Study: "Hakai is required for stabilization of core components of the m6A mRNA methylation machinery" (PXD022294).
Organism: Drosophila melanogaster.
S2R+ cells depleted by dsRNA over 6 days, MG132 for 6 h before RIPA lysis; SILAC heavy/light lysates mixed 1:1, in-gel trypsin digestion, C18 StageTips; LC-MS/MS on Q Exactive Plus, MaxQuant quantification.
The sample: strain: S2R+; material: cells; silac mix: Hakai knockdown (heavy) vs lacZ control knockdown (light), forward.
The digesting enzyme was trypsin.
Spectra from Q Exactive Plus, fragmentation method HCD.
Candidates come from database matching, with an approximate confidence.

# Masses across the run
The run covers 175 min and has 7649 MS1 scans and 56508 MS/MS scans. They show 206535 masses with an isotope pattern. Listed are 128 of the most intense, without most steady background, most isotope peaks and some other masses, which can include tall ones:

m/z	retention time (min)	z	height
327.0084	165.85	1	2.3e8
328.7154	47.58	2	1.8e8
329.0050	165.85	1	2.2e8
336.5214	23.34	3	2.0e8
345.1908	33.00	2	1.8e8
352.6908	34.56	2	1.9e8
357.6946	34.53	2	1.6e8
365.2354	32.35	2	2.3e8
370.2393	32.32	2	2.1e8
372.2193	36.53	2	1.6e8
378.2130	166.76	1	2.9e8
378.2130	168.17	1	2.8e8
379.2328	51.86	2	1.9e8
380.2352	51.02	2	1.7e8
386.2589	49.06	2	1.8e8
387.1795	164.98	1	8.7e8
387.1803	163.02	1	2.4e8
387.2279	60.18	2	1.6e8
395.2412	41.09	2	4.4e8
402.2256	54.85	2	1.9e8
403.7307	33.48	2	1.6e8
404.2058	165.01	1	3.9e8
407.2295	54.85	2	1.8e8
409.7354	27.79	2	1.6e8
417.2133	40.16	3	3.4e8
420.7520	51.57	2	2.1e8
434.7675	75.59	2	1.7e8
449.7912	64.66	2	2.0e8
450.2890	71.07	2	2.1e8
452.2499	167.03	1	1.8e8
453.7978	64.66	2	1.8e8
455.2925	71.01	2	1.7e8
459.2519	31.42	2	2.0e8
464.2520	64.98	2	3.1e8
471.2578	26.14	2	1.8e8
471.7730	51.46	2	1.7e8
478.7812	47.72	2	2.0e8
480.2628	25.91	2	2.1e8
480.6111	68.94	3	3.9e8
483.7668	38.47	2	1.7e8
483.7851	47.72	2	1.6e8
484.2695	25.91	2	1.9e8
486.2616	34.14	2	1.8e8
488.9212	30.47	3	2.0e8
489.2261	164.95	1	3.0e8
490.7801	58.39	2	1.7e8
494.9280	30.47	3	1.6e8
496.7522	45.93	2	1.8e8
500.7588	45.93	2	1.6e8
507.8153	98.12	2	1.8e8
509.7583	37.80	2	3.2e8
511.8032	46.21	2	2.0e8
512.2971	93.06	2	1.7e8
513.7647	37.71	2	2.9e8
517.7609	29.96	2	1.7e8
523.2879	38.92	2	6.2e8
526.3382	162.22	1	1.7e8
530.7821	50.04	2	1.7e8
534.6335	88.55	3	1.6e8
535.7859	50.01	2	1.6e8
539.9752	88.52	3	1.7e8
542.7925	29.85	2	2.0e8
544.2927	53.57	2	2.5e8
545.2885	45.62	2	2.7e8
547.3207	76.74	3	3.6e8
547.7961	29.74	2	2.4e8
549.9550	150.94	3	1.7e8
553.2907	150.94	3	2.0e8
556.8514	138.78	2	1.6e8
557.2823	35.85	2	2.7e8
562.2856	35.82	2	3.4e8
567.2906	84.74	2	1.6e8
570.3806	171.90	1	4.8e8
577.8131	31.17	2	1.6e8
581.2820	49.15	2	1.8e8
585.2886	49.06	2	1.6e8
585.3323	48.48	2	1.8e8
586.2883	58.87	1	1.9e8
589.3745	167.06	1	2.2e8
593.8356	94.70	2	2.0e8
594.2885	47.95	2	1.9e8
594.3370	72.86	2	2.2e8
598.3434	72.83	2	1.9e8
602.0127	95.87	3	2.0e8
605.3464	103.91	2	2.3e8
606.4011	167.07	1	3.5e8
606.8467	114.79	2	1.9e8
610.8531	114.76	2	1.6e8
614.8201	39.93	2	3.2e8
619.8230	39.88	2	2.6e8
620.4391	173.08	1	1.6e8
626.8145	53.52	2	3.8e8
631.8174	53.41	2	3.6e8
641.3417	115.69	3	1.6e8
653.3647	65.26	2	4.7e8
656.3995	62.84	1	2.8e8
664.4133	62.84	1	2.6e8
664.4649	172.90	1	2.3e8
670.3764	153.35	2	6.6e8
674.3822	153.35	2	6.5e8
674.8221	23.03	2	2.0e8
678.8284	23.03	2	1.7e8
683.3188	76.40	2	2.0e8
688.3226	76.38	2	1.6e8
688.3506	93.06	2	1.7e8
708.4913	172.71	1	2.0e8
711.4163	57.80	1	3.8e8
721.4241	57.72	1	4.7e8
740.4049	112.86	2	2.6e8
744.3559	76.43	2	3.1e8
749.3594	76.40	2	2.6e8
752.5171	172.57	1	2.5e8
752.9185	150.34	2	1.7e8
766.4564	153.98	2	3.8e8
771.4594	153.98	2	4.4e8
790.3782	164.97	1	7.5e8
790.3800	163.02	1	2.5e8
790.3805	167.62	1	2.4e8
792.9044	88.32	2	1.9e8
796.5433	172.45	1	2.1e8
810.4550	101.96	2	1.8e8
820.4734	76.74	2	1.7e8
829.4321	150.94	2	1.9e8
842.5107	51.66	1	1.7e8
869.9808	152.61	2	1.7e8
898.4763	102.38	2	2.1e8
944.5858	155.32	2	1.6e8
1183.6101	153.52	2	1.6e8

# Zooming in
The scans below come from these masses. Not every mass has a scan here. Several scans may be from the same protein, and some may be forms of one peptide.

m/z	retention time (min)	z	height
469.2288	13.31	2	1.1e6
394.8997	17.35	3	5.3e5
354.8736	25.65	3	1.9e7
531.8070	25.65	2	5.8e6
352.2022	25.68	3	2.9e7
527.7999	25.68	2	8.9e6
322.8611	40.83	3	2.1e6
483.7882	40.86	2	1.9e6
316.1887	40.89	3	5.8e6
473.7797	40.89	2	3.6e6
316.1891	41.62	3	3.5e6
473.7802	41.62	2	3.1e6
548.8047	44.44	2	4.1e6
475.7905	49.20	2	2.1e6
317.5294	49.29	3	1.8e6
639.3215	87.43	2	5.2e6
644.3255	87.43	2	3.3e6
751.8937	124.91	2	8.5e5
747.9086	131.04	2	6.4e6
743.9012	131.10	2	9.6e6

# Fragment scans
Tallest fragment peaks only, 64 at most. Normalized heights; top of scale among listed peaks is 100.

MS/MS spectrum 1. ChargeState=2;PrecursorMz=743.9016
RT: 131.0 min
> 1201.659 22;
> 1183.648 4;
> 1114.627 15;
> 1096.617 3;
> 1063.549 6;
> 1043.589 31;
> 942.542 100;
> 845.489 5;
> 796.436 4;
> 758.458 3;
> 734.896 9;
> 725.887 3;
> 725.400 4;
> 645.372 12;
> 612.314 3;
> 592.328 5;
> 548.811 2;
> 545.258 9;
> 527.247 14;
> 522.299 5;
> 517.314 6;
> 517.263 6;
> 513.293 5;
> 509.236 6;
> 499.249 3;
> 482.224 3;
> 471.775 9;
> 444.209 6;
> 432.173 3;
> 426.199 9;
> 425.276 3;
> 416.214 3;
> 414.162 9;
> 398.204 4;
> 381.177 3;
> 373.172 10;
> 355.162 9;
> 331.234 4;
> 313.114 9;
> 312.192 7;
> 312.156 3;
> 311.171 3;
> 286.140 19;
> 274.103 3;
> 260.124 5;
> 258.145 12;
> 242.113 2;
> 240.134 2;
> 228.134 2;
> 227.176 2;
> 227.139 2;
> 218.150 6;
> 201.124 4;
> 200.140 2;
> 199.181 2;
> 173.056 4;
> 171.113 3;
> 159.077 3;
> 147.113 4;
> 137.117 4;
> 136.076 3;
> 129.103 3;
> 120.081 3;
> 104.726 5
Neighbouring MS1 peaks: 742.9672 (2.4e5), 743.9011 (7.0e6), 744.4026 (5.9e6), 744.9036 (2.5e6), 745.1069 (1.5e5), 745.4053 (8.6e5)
Candidates:
1. DGLSATPSIGAWLAK	0.99
Protein: Xaa-Pro aminopeptidase ApepP (ApepP, Q9VJG0)
Explained peaks: 147.113 y1; 218.150 y2; 331.234 y3; 517.314 y4; 645.372 y6; 758.458 y7; 845.489 y8; 942.542 y9; 471.775 y9++; 1043.589 y10; 522.299 y10++; 1114.627 y11; 1201.659 y12; 173.056 b2; 286.140 b3; 373.172 b4; 444.209 b5; 545.258 b6; 129.103 y1-H2O; 200.140 y2-H2O; 201.124 y2-NH3; 513.293 y10-H2O++; 1096.617 y11-H2O; 548.811 y11-H2O++; 1183.648 y12-H2O; 592.328 y12-H2O++; 355.162 b4-H2O; 426.199 b5-H2O; 527.247 b6-H2O; 258.145 a3; 416.214 a5; 517.263 a6; 734.896 precursor-H2O++; 159.077 internal SA; 171.113 internal GL; 242.113 internal SAT-H2O; 260.124 internal SAT; 612.314 internal PSIGAW

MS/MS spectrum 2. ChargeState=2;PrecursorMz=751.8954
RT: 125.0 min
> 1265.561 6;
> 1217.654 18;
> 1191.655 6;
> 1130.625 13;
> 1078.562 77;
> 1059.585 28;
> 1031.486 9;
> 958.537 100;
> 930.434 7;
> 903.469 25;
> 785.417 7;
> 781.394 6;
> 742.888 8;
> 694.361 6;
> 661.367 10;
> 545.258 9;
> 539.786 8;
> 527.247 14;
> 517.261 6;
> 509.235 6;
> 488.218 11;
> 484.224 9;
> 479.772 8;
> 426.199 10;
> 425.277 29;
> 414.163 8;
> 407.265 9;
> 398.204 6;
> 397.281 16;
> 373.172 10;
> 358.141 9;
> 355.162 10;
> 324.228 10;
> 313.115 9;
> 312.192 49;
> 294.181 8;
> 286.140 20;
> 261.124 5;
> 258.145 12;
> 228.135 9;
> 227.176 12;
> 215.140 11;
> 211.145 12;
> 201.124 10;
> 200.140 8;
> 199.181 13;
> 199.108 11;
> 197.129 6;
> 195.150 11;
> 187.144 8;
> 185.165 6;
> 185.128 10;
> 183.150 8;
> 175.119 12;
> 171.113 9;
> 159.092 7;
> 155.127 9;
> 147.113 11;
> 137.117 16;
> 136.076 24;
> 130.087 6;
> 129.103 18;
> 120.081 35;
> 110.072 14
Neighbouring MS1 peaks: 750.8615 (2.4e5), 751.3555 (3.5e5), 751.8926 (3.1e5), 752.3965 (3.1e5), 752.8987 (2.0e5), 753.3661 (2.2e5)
Candidates:
1. DGLSATPSIGAW(+15.99)LAK	0.35
Protein: Xaa-Pro aminopeptidase ApepP (ApepP, Q9VJG0), if the peptide is right
Explained peaks: 147.113 y1; 661.367 y6; 958.537 y9; 479.772 y9++; 1059.585 y10; 1130.625 y11; 1217.654 y12; 286.140 b3; 373.172 b4; 545.258 b6; 129.103 y1-H2O; 130.087 y1-NH3; 200.140 y2-H2O; 201.124 y2-NH3; 355.162 b4-H2O; 426.199 b5-H2O; 527.247 b6-H2O; 258.145 a3; 517.261 a6; 742.888 precursor-H2O++; 159.092 Imm-W

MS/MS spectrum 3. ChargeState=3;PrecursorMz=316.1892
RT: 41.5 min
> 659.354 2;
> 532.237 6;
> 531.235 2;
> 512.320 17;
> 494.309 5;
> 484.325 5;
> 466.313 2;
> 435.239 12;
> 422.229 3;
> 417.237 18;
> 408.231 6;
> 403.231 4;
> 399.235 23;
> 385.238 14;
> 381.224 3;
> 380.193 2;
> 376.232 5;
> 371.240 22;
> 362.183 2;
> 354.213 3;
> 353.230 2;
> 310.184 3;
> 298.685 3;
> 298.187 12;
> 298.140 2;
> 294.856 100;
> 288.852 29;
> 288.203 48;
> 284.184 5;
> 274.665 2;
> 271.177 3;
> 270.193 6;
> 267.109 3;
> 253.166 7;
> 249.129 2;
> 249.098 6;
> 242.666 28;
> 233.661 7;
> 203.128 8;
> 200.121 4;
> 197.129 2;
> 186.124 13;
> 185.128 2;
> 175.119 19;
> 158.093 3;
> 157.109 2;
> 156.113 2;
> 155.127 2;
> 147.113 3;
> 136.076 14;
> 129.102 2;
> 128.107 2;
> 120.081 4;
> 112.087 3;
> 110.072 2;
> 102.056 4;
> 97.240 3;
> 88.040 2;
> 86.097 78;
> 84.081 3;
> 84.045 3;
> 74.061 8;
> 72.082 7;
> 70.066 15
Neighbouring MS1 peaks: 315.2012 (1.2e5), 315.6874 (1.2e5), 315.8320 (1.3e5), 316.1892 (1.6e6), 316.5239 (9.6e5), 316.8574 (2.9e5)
Candidates:
1. LRELM(+15.99)LR	0.99
Protein: Xaa-Pro aminopeptidase ApepP (ApepP, Q9VJG0)
Explained peaks: 175.119 y1; 288.203 y2; 435.239 y3; 274.665 y4++; 417.237 y6++; 270.193 b2; 399.235 b3; 200.121 b3++; 512.320 b4; 659.354 b5; 157.109 y1-H2O; 158.093 y1-NH3; 271.177 y2-NH3; 242.666 y4-CH4SO++; 385.238 y6-CH4SO++; 408.231 y6-H2O++; 253.166 b2-NH3; 381.224 b3-H2O; 494.309 b4-H2O; 371.240 a3; 484.325 a4; 294.856 precursor-CH4SO+++; 310.184 precursor-H2O+++; 84.045 Imm-E-H2O; 86.097 Imm-L/I; 102.056 Imm-E; 112.087 Imm-R-NH3

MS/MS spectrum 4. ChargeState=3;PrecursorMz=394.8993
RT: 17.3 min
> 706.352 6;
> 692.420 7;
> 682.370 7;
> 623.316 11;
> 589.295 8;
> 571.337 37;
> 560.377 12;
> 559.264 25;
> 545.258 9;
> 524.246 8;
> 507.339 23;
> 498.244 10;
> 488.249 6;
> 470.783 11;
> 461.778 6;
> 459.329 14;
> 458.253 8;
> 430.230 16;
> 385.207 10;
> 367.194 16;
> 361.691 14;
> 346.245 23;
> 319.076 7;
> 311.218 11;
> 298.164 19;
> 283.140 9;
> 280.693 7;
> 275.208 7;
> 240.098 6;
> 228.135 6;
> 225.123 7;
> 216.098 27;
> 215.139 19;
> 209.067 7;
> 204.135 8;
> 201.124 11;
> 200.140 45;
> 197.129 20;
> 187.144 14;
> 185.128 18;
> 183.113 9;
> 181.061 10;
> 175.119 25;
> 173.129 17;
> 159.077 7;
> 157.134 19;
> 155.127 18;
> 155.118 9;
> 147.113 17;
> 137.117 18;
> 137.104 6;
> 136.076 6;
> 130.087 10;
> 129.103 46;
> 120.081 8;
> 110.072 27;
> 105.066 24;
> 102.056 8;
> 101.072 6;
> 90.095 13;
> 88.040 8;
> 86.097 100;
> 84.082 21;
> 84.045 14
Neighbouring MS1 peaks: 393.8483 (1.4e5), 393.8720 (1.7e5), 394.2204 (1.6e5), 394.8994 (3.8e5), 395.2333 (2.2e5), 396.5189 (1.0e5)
Candidates:
1. LEHSGVTIAKK	0.99
Protein: Xaa-Pro aminopeptidase ApepP (ApepP, Q9VJG0)
Explained peaks: 147.113 y1; 275.208 y2; 346.245 y3; 459.329 y4; 560.377 y5; 280.693 y5++; 470.783 y9++; 524.246 b5; 623.316 b6; 129.103 y1-H2O; 130.087 y1-NH3; 461.778 y9-H2O++; 225.123 b2-H2O; 706.352 b7-H2O; 215.139 a2; 84.045 Imm-E-H2O; 84.082 Imm-K-NH3; 86.097 Imm-L/I; 102.056 Imm-E; 110.072 Imm-H

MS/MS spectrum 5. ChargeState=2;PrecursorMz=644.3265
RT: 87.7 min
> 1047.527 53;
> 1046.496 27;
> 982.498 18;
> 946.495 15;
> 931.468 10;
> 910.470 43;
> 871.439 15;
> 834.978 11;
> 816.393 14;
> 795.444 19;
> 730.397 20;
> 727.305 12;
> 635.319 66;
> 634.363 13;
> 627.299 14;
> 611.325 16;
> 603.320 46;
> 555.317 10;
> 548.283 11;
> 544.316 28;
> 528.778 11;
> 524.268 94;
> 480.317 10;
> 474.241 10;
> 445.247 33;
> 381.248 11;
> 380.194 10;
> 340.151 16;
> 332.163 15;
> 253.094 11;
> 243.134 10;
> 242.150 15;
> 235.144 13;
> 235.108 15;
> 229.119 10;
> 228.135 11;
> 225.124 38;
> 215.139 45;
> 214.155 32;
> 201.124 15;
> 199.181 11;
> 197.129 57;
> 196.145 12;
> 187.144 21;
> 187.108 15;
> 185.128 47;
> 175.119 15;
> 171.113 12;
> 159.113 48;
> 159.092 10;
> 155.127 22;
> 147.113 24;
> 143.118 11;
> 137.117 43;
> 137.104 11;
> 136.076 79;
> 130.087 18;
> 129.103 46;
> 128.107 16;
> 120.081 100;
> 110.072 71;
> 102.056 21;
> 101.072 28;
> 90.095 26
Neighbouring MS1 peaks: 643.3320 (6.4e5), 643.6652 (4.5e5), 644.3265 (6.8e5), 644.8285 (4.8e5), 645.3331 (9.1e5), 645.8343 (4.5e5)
Candidates:
1. QLDSNWVLM(+15.99)R(+10.01)	0.99
Protein: Xaa-Pro aminopeptidase ApepP (ApepP, Q9VJG0)
Explained peaks: 185.128 y1; 332.163 y2; 445.247 y3; 544.316 y4; 730.397 y5; 931.468 y7; 1046.496 y8; 242.150 b2; 381.248 y3-CH4SO; 480.317 y4-CH4SO; 982.498 y8-CH4SO; 225.124 b2-NH3; 340.151 b3-NH3; 727.305 b6-NH3; 101.072 a1; 214.155 a2; 635.319 precursor-H2O++; 159.092 Imm-W

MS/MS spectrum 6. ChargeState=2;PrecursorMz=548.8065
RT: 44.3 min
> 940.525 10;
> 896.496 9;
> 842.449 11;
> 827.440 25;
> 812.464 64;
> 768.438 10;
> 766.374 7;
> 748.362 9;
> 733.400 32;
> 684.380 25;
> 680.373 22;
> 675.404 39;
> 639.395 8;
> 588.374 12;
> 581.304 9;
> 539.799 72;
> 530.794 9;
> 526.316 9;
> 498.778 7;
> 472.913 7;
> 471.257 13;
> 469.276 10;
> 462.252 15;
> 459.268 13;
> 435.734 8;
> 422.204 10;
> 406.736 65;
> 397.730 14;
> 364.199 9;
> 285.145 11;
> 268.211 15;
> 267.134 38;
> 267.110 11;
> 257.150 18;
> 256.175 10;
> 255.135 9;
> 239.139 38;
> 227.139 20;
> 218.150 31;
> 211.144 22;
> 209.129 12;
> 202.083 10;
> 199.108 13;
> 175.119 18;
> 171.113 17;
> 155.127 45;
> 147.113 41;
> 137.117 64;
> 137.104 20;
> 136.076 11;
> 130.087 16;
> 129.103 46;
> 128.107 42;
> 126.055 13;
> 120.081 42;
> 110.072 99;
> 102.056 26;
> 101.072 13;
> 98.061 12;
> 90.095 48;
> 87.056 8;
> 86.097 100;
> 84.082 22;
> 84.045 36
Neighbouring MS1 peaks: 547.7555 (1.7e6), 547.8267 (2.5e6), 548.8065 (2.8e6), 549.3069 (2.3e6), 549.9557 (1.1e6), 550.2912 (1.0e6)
Candidates:
1. (+42.01)-LEHSGVTIAK	0.80
Protein: Xaa-Pro aminopeptidase ApepP (ApepP, Q9VJG0), if the peptide is right
Explained peaks: 147.113 y1; 218.150 y2; 588.374 y6; 675.404 y7; 812.464 y8; 406.736 y8++; 471.257 y9++; 285.145 b2; 422.204 b3; 766.374 b7; 129.103 y1-H2O; 130.087 y1-NH3; 397.730 y8-H2O++; 462.252 y9-H2O++; 267.134 b2-H2O; 748.362 b7-H2O; 128.107 a1; 257.150 a2; 539.799 precursor-H2O++; 267.110 internal EH; 84.045 Imm-E-H2O; 84.082 Imm-K-NH3; 86.097 Imm-L/I; 102.056 Imm-E; 110.072 Imm-H

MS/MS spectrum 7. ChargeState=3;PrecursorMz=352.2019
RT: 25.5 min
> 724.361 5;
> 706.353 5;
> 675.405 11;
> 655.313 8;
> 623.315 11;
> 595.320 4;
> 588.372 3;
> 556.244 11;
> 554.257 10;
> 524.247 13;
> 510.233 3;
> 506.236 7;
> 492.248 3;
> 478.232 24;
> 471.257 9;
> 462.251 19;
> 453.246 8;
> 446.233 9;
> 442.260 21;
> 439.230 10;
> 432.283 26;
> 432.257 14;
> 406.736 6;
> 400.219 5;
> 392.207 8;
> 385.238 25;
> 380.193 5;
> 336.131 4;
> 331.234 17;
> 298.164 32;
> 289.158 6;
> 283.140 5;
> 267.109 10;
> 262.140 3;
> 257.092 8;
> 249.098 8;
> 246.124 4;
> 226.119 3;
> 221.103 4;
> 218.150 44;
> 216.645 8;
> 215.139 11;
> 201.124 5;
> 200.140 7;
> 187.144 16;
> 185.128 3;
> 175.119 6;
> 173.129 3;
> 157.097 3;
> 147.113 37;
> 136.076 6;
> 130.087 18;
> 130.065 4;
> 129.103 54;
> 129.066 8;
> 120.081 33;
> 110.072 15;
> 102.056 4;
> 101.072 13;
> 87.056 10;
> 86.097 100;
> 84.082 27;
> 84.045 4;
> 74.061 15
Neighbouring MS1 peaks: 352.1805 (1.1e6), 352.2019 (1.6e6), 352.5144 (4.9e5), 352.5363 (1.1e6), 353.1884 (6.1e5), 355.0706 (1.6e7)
Compared with scan 4, this peptide measures about 128.09 Da lighter. The peaks in common include that scan's b5, b6 and y1. Shifted by that mass, divided by the ion's charge: that scan's y3 to 218.150 (y2 here), y4 to 331.234 (y3 here), y5 to 432.283 (y4 here), y5++ to 216.645 (y4++ here), y9++ to 406.736 (y8++ here).
Candidates:
1. LEHSGVTIAK	0.99
Protein: Xaa-Pro aminopeptidase ApepP (ApepP, Q9VJG0)
Explained peaks: 147.113 y1; 74.061 y1++; 218.150 y2; 331.234 y3; 432.283 y4; 216.645 y4++; 588.372 y6; 675.405 y7; 406.736 y8++; 471.257 y9++; 380.193 b3; 524.247 b5; 623.315 b6; 724.361 b7; 129.103 y1-H2O; 130.087 y1-NH3; 200.140 y2-H2O; 201.124 y2-NH3; 462.251 y9-H2O++; 506.236 b5-H2O; 706.353 b7-H2O; 215.139 a2; 595.320 a6; 157.097 internal GV; 185.128 internal IA; 249.098 internal EH-H2O; 267.109 internal EH; 84.045 Imm-E-H2O; 84.082 Imm-K-NH3; 86.097 Imm-L/I; 102.056 Imm-E; 110.072 Imm-H

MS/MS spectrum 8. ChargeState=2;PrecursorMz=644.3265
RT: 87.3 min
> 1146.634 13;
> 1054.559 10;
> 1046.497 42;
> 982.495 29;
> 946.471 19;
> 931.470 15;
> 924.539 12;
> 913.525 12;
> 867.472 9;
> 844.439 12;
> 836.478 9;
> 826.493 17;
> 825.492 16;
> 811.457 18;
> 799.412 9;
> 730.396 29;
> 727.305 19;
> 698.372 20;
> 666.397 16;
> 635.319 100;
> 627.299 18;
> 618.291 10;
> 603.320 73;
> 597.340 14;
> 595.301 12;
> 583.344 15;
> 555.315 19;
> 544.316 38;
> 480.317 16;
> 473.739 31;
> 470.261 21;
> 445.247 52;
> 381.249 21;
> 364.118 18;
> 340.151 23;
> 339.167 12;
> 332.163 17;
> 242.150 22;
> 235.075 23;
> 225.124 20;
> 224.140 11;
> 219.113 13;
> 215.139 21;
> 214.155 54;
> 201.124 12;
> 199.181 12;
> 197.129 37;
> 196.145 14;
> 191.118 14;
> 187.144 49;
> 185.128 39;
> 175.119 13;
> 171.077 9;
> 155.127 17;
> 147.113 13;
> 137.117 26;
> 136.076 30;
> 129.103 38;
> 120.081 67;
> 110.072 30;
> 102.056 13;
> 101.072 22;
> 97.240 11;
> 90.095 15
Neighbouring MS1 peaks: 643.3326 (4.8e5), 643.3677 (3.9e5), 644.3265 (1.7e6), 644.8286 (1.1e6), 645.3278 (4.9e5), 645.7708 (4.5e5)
Same precursor as scan 5 and at about the same time. The peaks in common include scan 5's b2, y1, y2, y3, y4, y5, y7 and y8.
Candidates:
1. QLDSNWVLM(+15.99)R(+10.01)	0.99
Protein: Xaa-Pro aminopeptidase ApepP (ApepP, Q9VJG0)
Explained peaks: 185.128 y1; 332.163 y2; 445.247 y3; 544.316 y4; 730.396 y5; 844.439 y6; 931.470 y7; 1046.497 y8; 242.150 b2; 381.249 y3-CH4SO; 480.317 y4-CH4SO; 666.397 y5-CH4SO; 867.472 y7-CH4SO; 982.495 y8-CH4SO; 224.140 b2-H2O; 225.124 b2-NH3; 339.167 b3-H2O; 340.151 b3-NH3; 727.305 b6-NH3; 101.072 a1; 214.155 a2; 635.319 precursor-H2O++

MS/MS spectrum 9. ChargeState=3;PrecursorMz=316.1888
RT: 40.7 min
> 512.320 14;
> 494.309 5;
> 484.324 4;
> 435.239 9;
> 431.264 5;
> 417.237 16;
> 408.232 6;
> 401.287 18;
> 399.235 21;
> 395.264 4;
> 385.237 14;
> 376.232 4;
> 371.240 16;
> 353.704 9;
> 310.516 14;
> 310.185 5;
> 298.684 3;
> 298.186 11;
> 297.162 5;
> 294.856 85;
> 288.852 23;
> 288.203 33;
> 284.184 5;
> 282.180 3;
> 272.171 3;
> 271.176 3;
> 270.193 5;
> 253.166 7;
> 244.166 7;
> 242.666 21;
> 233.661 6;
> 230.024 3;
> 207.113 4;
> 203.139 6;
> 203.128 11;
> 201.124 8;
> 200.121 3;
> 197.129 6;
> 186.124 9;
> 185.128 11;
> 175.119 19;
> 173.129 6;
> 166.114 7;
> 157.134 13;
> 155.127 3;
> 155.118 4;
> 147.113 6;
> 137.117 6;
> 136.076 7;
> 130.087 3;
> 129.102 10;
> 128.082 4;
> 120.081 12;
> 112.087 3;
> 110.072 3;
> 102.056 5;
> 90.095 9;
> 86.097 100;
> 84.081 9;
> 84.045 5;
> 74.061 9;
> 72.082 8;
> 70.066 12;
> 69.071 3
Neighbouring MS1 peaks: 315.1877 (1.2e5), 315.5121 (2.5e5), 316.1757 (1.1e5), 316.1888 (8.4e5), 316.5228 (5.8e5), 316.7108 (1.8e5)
Same precursor as scan 3. The peaks in common include scan 3's b2, b3, b3++, b4, y1, y2, y3 and y6++.
Candidates:
1. LRELM(+15.99)LR	0.99
Protein: Xaa-Pro aminopeptidase ApepP (ApepP, Q9VJG0)
Explained peaks: 175.119 y1; 288.203 y2; 435.239 y3; 417.237 y6++; 270.193 b2; 399.235 b3; 200.121 b3++; 512.320 b4; 271.176 y2-NH3; 385.237 y6-CH4SO++; 408.232 y6-H2O++; 253.166 b2-NH3; 494.309 b4-H2O; 371.240 a3; 484.324 a4; 294.856 precursor-CH4SO+++; 310.185 precursor-H2O+++; 310.516 precursor-NH3+++; 84.045 Imm-E-H2O; 86.097 Imm-L/I; 102.056 Imm-E; 112.087 Imm-R-NH3

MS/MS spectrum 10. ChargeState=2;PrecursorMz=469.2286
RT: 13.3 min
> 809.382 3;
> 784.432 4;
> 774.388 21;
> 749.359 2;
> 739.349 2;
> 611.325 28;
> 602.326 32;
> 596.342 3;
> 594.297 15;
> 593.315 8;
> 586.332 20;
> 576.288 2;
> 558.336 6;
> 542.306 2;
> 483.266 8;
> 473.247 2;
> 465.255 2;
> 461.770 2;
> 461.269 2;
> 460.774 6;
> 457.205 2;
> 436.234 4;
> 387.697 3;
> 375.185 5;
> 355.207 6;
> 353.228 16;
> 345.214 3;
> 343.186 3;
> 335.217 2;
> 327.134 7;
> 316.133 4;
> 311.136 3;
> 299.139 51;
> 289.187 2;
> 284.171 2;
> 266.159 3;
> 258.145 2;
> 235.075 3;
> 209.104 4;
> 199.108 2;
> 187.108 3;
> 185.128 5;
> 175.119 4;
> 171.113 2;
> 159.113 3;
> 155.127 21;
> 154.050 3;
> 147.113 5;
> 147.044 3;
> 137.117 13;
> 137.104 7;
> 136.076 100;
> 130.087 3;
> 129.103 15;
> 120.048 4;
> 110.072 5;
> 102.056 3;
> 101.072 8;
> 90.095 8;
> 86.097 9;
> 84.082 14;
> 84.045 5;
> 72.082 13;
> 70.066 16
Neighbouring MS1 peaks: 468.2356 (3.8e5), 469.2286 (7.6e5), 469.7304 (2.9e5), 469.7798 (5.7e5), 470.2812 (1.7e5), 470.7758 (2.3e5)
Candidates:
1. YYQQAEK(+8.01)	0.99
Protein: Xaa-Pro aminopeptidase ApepP (ApepP, Q9VJG0)
Explained peaks: 155.127 y1; 284.171 y2; 355.207 y3; 483.266 y4; 611.325 y5; 774.388 y6; 387.697 y6++; 327.134 b2; 137.117 y1-H2O; 266.159 y2-H2O; 465.255 y4-H2O; 593.315 y5-H2O; 594.297 y5-NH3; 299.139 a2; 457.205 internal QQAE; 84.045 Imm-E-H2O; 101.072 Imm-Q; 102.056 Imm-E; 136.076 Imm-Y

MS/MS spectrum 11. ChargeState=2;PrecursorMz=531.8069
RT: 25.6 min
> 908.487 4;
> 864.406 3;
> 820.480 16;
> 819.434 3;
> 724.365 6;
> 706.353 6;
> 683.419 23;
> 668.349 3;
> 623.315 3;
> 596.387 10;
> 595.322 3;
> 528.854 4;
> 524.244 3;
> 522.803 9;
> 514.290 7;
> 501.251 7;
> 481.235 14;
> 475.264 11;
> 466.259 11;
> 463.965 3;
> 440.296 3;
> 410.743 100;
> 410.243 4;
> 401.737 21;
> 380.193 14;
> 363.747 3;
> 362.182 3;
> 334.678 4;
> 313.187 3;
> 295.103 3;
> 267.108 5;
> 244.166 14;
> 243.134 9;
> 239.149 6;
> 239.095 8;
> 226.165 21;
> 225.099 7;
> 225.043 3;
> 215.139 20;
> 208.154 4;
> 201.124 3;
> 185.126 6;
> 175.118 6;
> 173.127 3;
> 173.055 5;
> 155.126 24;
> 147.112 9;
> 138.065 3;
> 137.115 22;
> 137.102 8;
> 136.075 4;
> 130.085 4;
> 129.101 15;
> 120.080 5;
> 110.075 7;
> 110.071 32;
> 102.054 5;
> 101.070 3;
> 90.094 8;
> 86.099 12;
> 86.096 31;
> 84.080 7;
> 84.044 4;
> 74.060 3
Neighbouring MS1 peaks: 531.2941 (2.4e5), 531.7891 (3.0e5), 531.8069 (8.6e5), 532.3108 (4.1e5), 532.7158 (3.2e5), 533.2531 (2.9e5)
Relative to scan 7, the neutral mass is about 8.02 Da heavier. The peaks in common include scan 7's b3, b5, b6 and b7. Moved by the same mass: that scan's y1 to 155.126, y2 to 226.165, y4 to 440.296, y6 to 596.387, y7 to 683.419.
Candidates:
1. LEHSGVTIAK(+8.01)	0.99
Protein: Xaa-Pro aminopeptidase ApepP (ApepP, Q9VJG0)
Explained peaks: 155.126 y1; 226.165 y2; 440.296 y4; 596.387 y6; 683.419 y7; 820.480 y8; 410.743 y8++; 475.264 y9++; 243.134 b2; 380.193 b3; 524.244 b5; 623.315 b6; 724.365 b7; 908.487 b9; 137.115 y1-H2O; 208.154 y2-H2O; 401.737 y8-H2O++; 466.259 y9-H2O++; 362.182 b3-H2O; 706.353 b7-H2O; 819.434 b8-H2O; 215.139 a2; 595.322 a6; 522.803 precursor-H2O++; 173.127 internal VT-CO; 201.124 internal VT; 225.099 internal HS; 267.108 internal EH; 74.060 Imm-T; 84.044 Imm-E-H2O; 86.096 Imm-L/I; 102.054 Imm-E; 110.071 Imm-H

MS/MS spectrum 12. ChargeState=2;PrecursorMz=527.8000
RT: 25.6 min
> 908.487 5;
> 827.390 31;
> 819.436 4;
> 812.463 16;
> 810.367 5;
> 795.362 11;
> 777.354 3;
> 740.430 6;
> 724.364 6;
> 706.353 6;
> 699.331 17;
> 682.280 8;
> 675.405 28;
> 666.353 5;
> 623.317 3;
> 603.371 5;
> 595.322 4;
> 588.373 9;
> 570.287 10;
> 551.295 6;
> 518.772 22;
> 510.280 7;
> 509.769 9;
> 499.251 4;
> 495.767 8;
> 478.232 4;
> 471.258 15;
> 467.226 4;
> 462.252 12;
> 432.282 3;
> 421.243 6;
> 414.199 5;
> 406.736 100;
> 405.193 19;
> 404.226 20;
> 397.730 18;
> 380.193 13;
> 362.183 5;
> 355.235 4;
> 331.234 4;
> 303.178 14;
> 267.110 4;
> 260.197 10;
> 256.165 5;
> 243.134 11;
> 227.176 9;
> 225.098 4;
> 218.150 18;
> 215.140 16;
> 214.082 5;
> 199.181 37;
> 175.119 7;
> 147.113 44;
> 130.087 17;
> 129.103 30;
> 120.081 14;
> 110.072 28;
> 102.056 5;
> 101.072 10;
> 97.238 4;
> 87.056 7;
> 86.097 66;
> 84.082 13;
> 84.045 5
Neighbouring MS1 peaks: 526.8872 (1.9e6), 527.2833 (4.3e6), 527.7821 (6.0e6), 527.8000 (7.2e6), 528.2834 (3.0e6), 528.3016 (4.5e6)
Same neutral mass as scan 7, in a different charge state and at about the same time. Shared peaks include that scan's y1, y2, y3, y4, y6, y7, y8++ and y9++.
Candidates:
1. LEHSGVTIAK	0.99
Protein: Xaa-Pro aminopeptidase ApepP (ApepP, Q9VJG0)
Explained peaks: 147.113 y1; 218.150 y2; 331.234 y3; 432.282 y4; 588.373 y6; 675.405 y7; 812.463 y8; 406.736 y8++; 471.258 y9++; 243.134 b2; 380.193 b3; 467.226 b4; 623.317 b6; 724.364 b7; 908.487 b9; 129.103 y1-H2O; 130.087 y1-NH3; 397.730 y8-H2O++; 462.252 y9-H2O++; 362.183 b3-H2O; 706.353 b7-H2O; 819.436 b8-H2O; 215.140 a2; 595.322 a6; 225.098 internal HS; 267.110 internal EH; 84.045 Imm-E-H2O; 84.082 Imm-K-NH3; 86.097 Imm-L/I; 102.056 Imm-E; 110.072 Imm-H

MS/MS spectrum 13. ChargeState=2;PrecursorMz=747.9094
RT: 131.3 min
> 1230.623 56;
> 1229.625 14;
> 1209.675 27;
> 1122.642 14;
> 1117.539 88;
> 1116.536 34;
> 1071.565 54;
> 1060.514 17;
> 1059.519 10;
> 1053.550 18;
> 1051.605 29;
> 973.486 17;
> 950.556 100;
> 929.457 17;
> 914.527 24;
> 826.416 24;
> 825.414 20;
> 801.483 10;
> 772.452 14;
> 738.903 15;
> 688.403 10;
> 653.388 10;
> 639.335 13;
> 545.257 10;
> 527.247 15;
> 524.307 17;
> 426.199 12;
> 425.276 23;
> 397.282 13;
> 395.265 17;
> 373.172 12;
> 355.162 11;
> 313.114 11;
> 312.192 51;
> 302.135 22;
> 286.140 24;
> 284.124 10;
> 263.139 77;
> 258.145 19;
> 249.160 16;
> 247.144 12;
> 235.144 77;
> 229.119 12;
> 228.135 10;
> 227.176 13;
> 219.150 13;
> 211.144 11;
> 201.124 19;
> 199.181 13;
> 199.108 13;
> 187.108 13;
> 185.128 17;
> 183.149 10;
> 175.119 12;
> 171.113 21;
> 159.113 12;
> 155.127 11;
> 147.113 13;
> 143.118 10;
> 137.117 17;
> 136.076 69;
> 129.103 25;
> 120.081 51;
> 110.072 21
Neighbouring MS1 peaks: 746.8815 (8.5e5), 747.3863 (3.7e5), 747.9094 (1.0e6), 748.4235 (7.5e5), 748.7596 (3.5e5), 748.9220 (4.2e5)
Compared with scan 1, this peptide measures about 8.02 Da heavier. Shared peaks include that scan's b3, b4 and b6. Shifted by that mass: that scan's y1 to 155.127, y6 to 653.388, y9 to 950.556, y10 to 1051.605, y11 to 1122.642.
Candidates:
1. DGLSATPSIGAWLAK(+8.01)	0.90
Protein: Xaa-Pro aminopeptidase ApepP (ApepP, Q9VJG0)
Explained peaks: 155.127 y1; 653.388 y6; 950.556 y9; 1051.605 y10; 1122.642 y11; 1209.675 y12; 286.140 b3; 373.172 b4; 545.257 b6; 137.117 y1-H2O; 355.162 b4-H2O; 426.199 b5-H2O; 527.247 b6-H2O; 258.145 a3; 738.903 precursor-H2O++

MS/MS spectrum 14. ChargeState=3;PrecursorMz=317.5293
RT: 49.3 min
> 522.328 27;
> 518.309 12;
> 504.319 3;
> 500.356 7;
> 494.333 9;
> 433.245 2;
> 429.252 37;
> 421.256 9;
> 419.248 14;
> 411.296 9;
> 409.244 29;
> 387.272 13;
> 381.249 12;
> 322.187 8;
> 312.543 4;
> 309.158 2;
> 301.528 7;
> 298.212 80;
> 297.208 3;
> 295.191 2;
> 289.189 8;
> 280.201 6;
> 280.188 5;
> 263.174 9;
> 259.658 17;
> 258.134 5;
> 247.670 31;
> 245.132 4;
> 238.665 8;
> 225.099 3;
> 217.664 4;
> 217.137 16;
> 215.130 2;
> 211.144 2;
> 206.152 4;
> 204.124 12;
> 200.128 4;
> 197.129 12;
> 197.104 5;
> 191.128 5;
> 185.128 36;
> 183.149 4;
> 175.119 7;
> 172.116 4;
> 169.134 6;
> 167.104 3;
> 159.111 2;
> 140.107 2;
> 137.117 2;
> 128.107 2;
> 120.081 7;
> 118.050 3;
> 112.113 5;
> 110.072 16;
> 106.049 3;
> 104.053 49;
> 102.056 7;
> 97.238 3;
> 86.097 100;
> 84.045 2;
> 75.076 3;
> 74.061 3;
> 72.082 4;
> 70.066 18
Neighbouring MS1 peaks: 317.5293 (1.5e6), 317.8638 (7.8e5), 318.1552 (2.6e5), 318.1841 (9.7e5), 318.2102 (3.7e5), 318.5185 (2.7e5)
Candidates:
1. LR(+10.01)ELMLR(+10.01)	0.99
Protein: Xaa-Pro aminopeptidase ApepP (ApepP, Q9VJG0)
Explained peaks: 185.128 y1; 298.212 y2; 429.252 y3; 215.130 y3++; 419.248 y6++; 280.201 b2; 409.244 b3; 522.328 b4; 263.174 b2-NH3; 504.319 b4-H2O; 381.249 a3; 494.333 a4; 217.137 internal LM-CO; 245.132 internal LM; 84.045 Imm-E-H2O; 86.097 Imm-L/I; 102.056 Imm-E; 104.053 Imm-M

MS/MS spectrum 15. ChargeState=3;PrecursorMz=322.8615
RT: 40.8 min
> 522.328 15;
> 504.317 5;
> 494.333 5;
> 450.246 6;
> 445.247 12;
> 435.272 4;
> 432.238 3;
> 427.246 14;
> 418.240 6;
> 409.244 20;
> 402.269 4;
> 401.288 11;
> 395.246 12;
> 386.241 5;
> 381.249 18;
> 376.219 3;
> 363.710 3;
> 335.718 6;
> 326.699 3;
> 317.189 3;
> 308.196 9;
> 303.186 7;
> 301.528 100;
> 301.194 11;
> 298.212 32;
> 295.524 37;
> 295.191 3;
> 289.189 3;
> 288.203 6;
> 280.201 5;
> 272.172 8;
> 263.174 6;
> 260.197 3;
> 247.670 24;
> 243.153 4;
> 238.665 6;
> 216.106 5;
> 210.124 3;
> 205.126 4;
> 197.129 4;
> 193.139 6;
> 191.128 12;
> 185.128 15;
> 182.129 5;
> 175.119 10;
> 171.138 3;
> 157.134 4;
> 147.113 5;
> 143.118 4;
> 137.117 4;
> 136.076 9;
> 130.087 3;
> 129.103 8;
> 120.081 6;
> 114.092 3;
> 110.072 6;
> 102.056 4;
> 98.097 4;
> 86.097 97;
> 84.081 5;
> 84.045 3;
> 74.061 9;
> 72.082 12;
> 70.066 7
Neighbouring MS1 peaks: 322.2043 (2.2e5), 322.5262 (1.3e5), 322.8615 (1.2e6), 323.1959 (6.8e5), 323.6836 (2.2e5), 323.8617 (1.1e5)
Relative to scan 14, the neutral mass is about 16.00 Da heavier. Shared peaks include that scan's b2, b3, b4, y1 and y2. Shifted by that mass, divided by the ion's charge: scan 14's y3 to 445.247, y6++ to 427.246.
Candidates:
1. LR(+10.01)ELM(+15.99)LR(+10.01)	0.99
Protein: Xaa-Pro aminopeptidase ApepP (ApepP, Q9VJG0)
Explained peaks: 185.128 y1; 298.212 y2; 445.247 y3; 427.246 y6++; 280.201 b2; 409.244 b3; 205.126 b3++; 522.328 b4; 395.246 y6-CH4SO++; 418.240 y6-H2O++; 263.174 b2-NH3; 504.317 b4-H2O; 381.249 a3; 494.333 a4; 301.528 precursor-CH4SO+++; 317.189 precursor-NH3+++; 84.045 Imm-E-H2O; 86.097 Imm-L/I; 102.056 Imm-E

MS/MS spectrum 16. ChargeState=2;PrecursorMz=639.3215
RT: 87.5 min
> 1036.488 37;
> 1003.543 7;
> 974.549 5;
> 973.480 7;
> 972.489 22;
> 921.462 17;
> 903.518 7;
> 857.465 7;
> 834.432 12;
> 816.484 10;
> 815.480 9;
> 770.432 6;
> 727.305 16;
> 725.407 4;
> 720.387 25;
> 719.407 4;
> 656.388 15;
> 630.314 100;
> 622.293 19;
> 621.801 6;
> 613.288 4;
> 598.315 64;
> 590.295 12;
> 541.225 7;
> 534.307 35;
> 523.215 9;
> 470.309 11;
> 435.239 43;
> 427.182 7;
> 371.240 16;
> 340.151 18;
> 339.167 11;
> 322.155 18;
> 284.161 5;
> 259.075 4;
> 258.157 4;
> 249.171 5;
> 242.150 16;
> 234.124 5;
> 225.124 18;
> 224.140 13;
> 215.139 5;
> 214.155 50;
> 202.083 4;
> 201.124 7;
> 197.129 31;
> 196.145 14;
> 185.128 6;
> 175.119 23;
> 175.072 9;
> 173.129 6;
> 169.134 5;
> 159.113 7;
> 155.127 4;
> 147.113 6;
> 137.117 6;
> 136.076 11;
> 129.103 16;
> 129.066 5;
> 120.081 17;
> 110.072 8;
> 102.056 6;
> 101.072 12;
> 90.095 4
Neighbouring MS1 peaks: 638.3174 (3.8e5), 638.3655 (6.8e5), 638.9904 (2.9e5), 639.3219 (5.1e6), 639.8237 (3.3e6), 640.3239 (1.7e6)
Relative to scan 5, this peptide measures about 10.01 Da lighter. Shared peaks include that scan's b2. Shifted by that mass: scan 5's y1 to 175.119, y2 to 322.155, y3 to 435.239, y4 to 534.307, y5 to 720.387.
Candidates:
1. QLDSNWVLM(+15.99)R	0.99
Protein: Xaa-Pro aminopeptidase ApepP (ApepP, Q9VJG0)
Explained peaks: 175.119 y1; 322.155 y2; 435.239 y3; 534.307 y4; 720.387 y5; 834.432 y6; 921.462 y7; 1036.488 y8; 242.150 b2; 258.157 y2-CH4SO; 371.240 y3-CH4SO; 470.309 y4-CH4SO; 656.388 y5-CH4SO; 770.432 y6-CH4SO; 857.465 y7-CH4SO; 972.489 y8-CH4SO; 224.140 b2-H2O; 225.124 b2-NH3; 339.167 b3-H2O; 340.151 b3-NH3; 427.182 b4-NH3; 541.225 b5-NH3; 727.305 b6-NH3; 101.072 a1; 214.155 a2; 630.314 precursor-H2O++; 202.083 internal SN

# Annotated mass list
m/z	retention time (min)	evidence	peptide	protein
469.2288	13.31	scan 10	YYQQAEK(+8.01)	ApepP
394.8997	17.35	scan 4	LEHSGVTIAKK	ApepP
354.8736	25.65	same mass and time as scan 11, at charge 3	LEHSGVTIAK(+8.01)	ApepP
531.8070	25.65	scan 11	LEHSGVTIAK(+8.01)	ApepP
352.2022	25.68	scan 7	LEHSGVTIAK	ApepP
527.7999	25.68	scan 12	LEHSGVTIAK	ApepP
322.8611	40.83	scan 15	LR(+10.01)ELM(+15.99)LR(+10.01)	ApepP
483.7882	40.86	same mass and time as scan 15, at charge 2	LR(+10.01)ELM(+15.99)LR(+10.01)	ApepP
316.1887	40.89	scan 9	LRELM(+15.99)LR	ApepP
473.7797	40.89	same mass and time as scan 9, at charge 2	LRELM(+15.99)LR	ApepP
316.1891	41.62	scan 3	LRELM(+15.99)LR	ApepP
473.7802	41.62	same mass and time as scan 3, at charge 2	LRELM(+15.99)LR	ApepP
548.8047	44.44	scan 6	(+42.01)-LEHSGVTIAK (uncertain)	ApepP, if the peptide is right
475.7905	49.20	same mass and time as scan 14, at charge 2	LR(+10.01)ELMLR(+10.01)	ApepP
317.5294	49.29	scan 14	LR(+10.01)ELMLR(+10.01)	ApepP
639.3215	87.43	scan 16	QLDSNWVLM(+15.99)R	ApepP
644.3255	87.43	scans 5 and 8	QLDSNWVLM(+15.99)R(+10.01)	ApepP
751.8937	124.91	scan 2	DGLSATPSIGAW(+15.99)LAK (only a guess)	ApepP, if the peptide is right
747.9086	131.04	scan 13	DGLSATPSIGAWLAK(+8.01)	ApepP
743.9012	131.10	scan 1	DGLSATPSIGAWLAK	ApepP

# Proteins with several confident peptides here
- Scans 1, 3, 4, 5, 7, 8, 9, 10, 11, 12, 13, 14, 15 and 16: 6 peptides of Xaa-Pro aminopeptidase ApepP (ApepP, Q9VJG0). These scans cover residues 12-18, 78-109 and 172-182 of its 613 residues. Scans 2 and 6 may belong here too.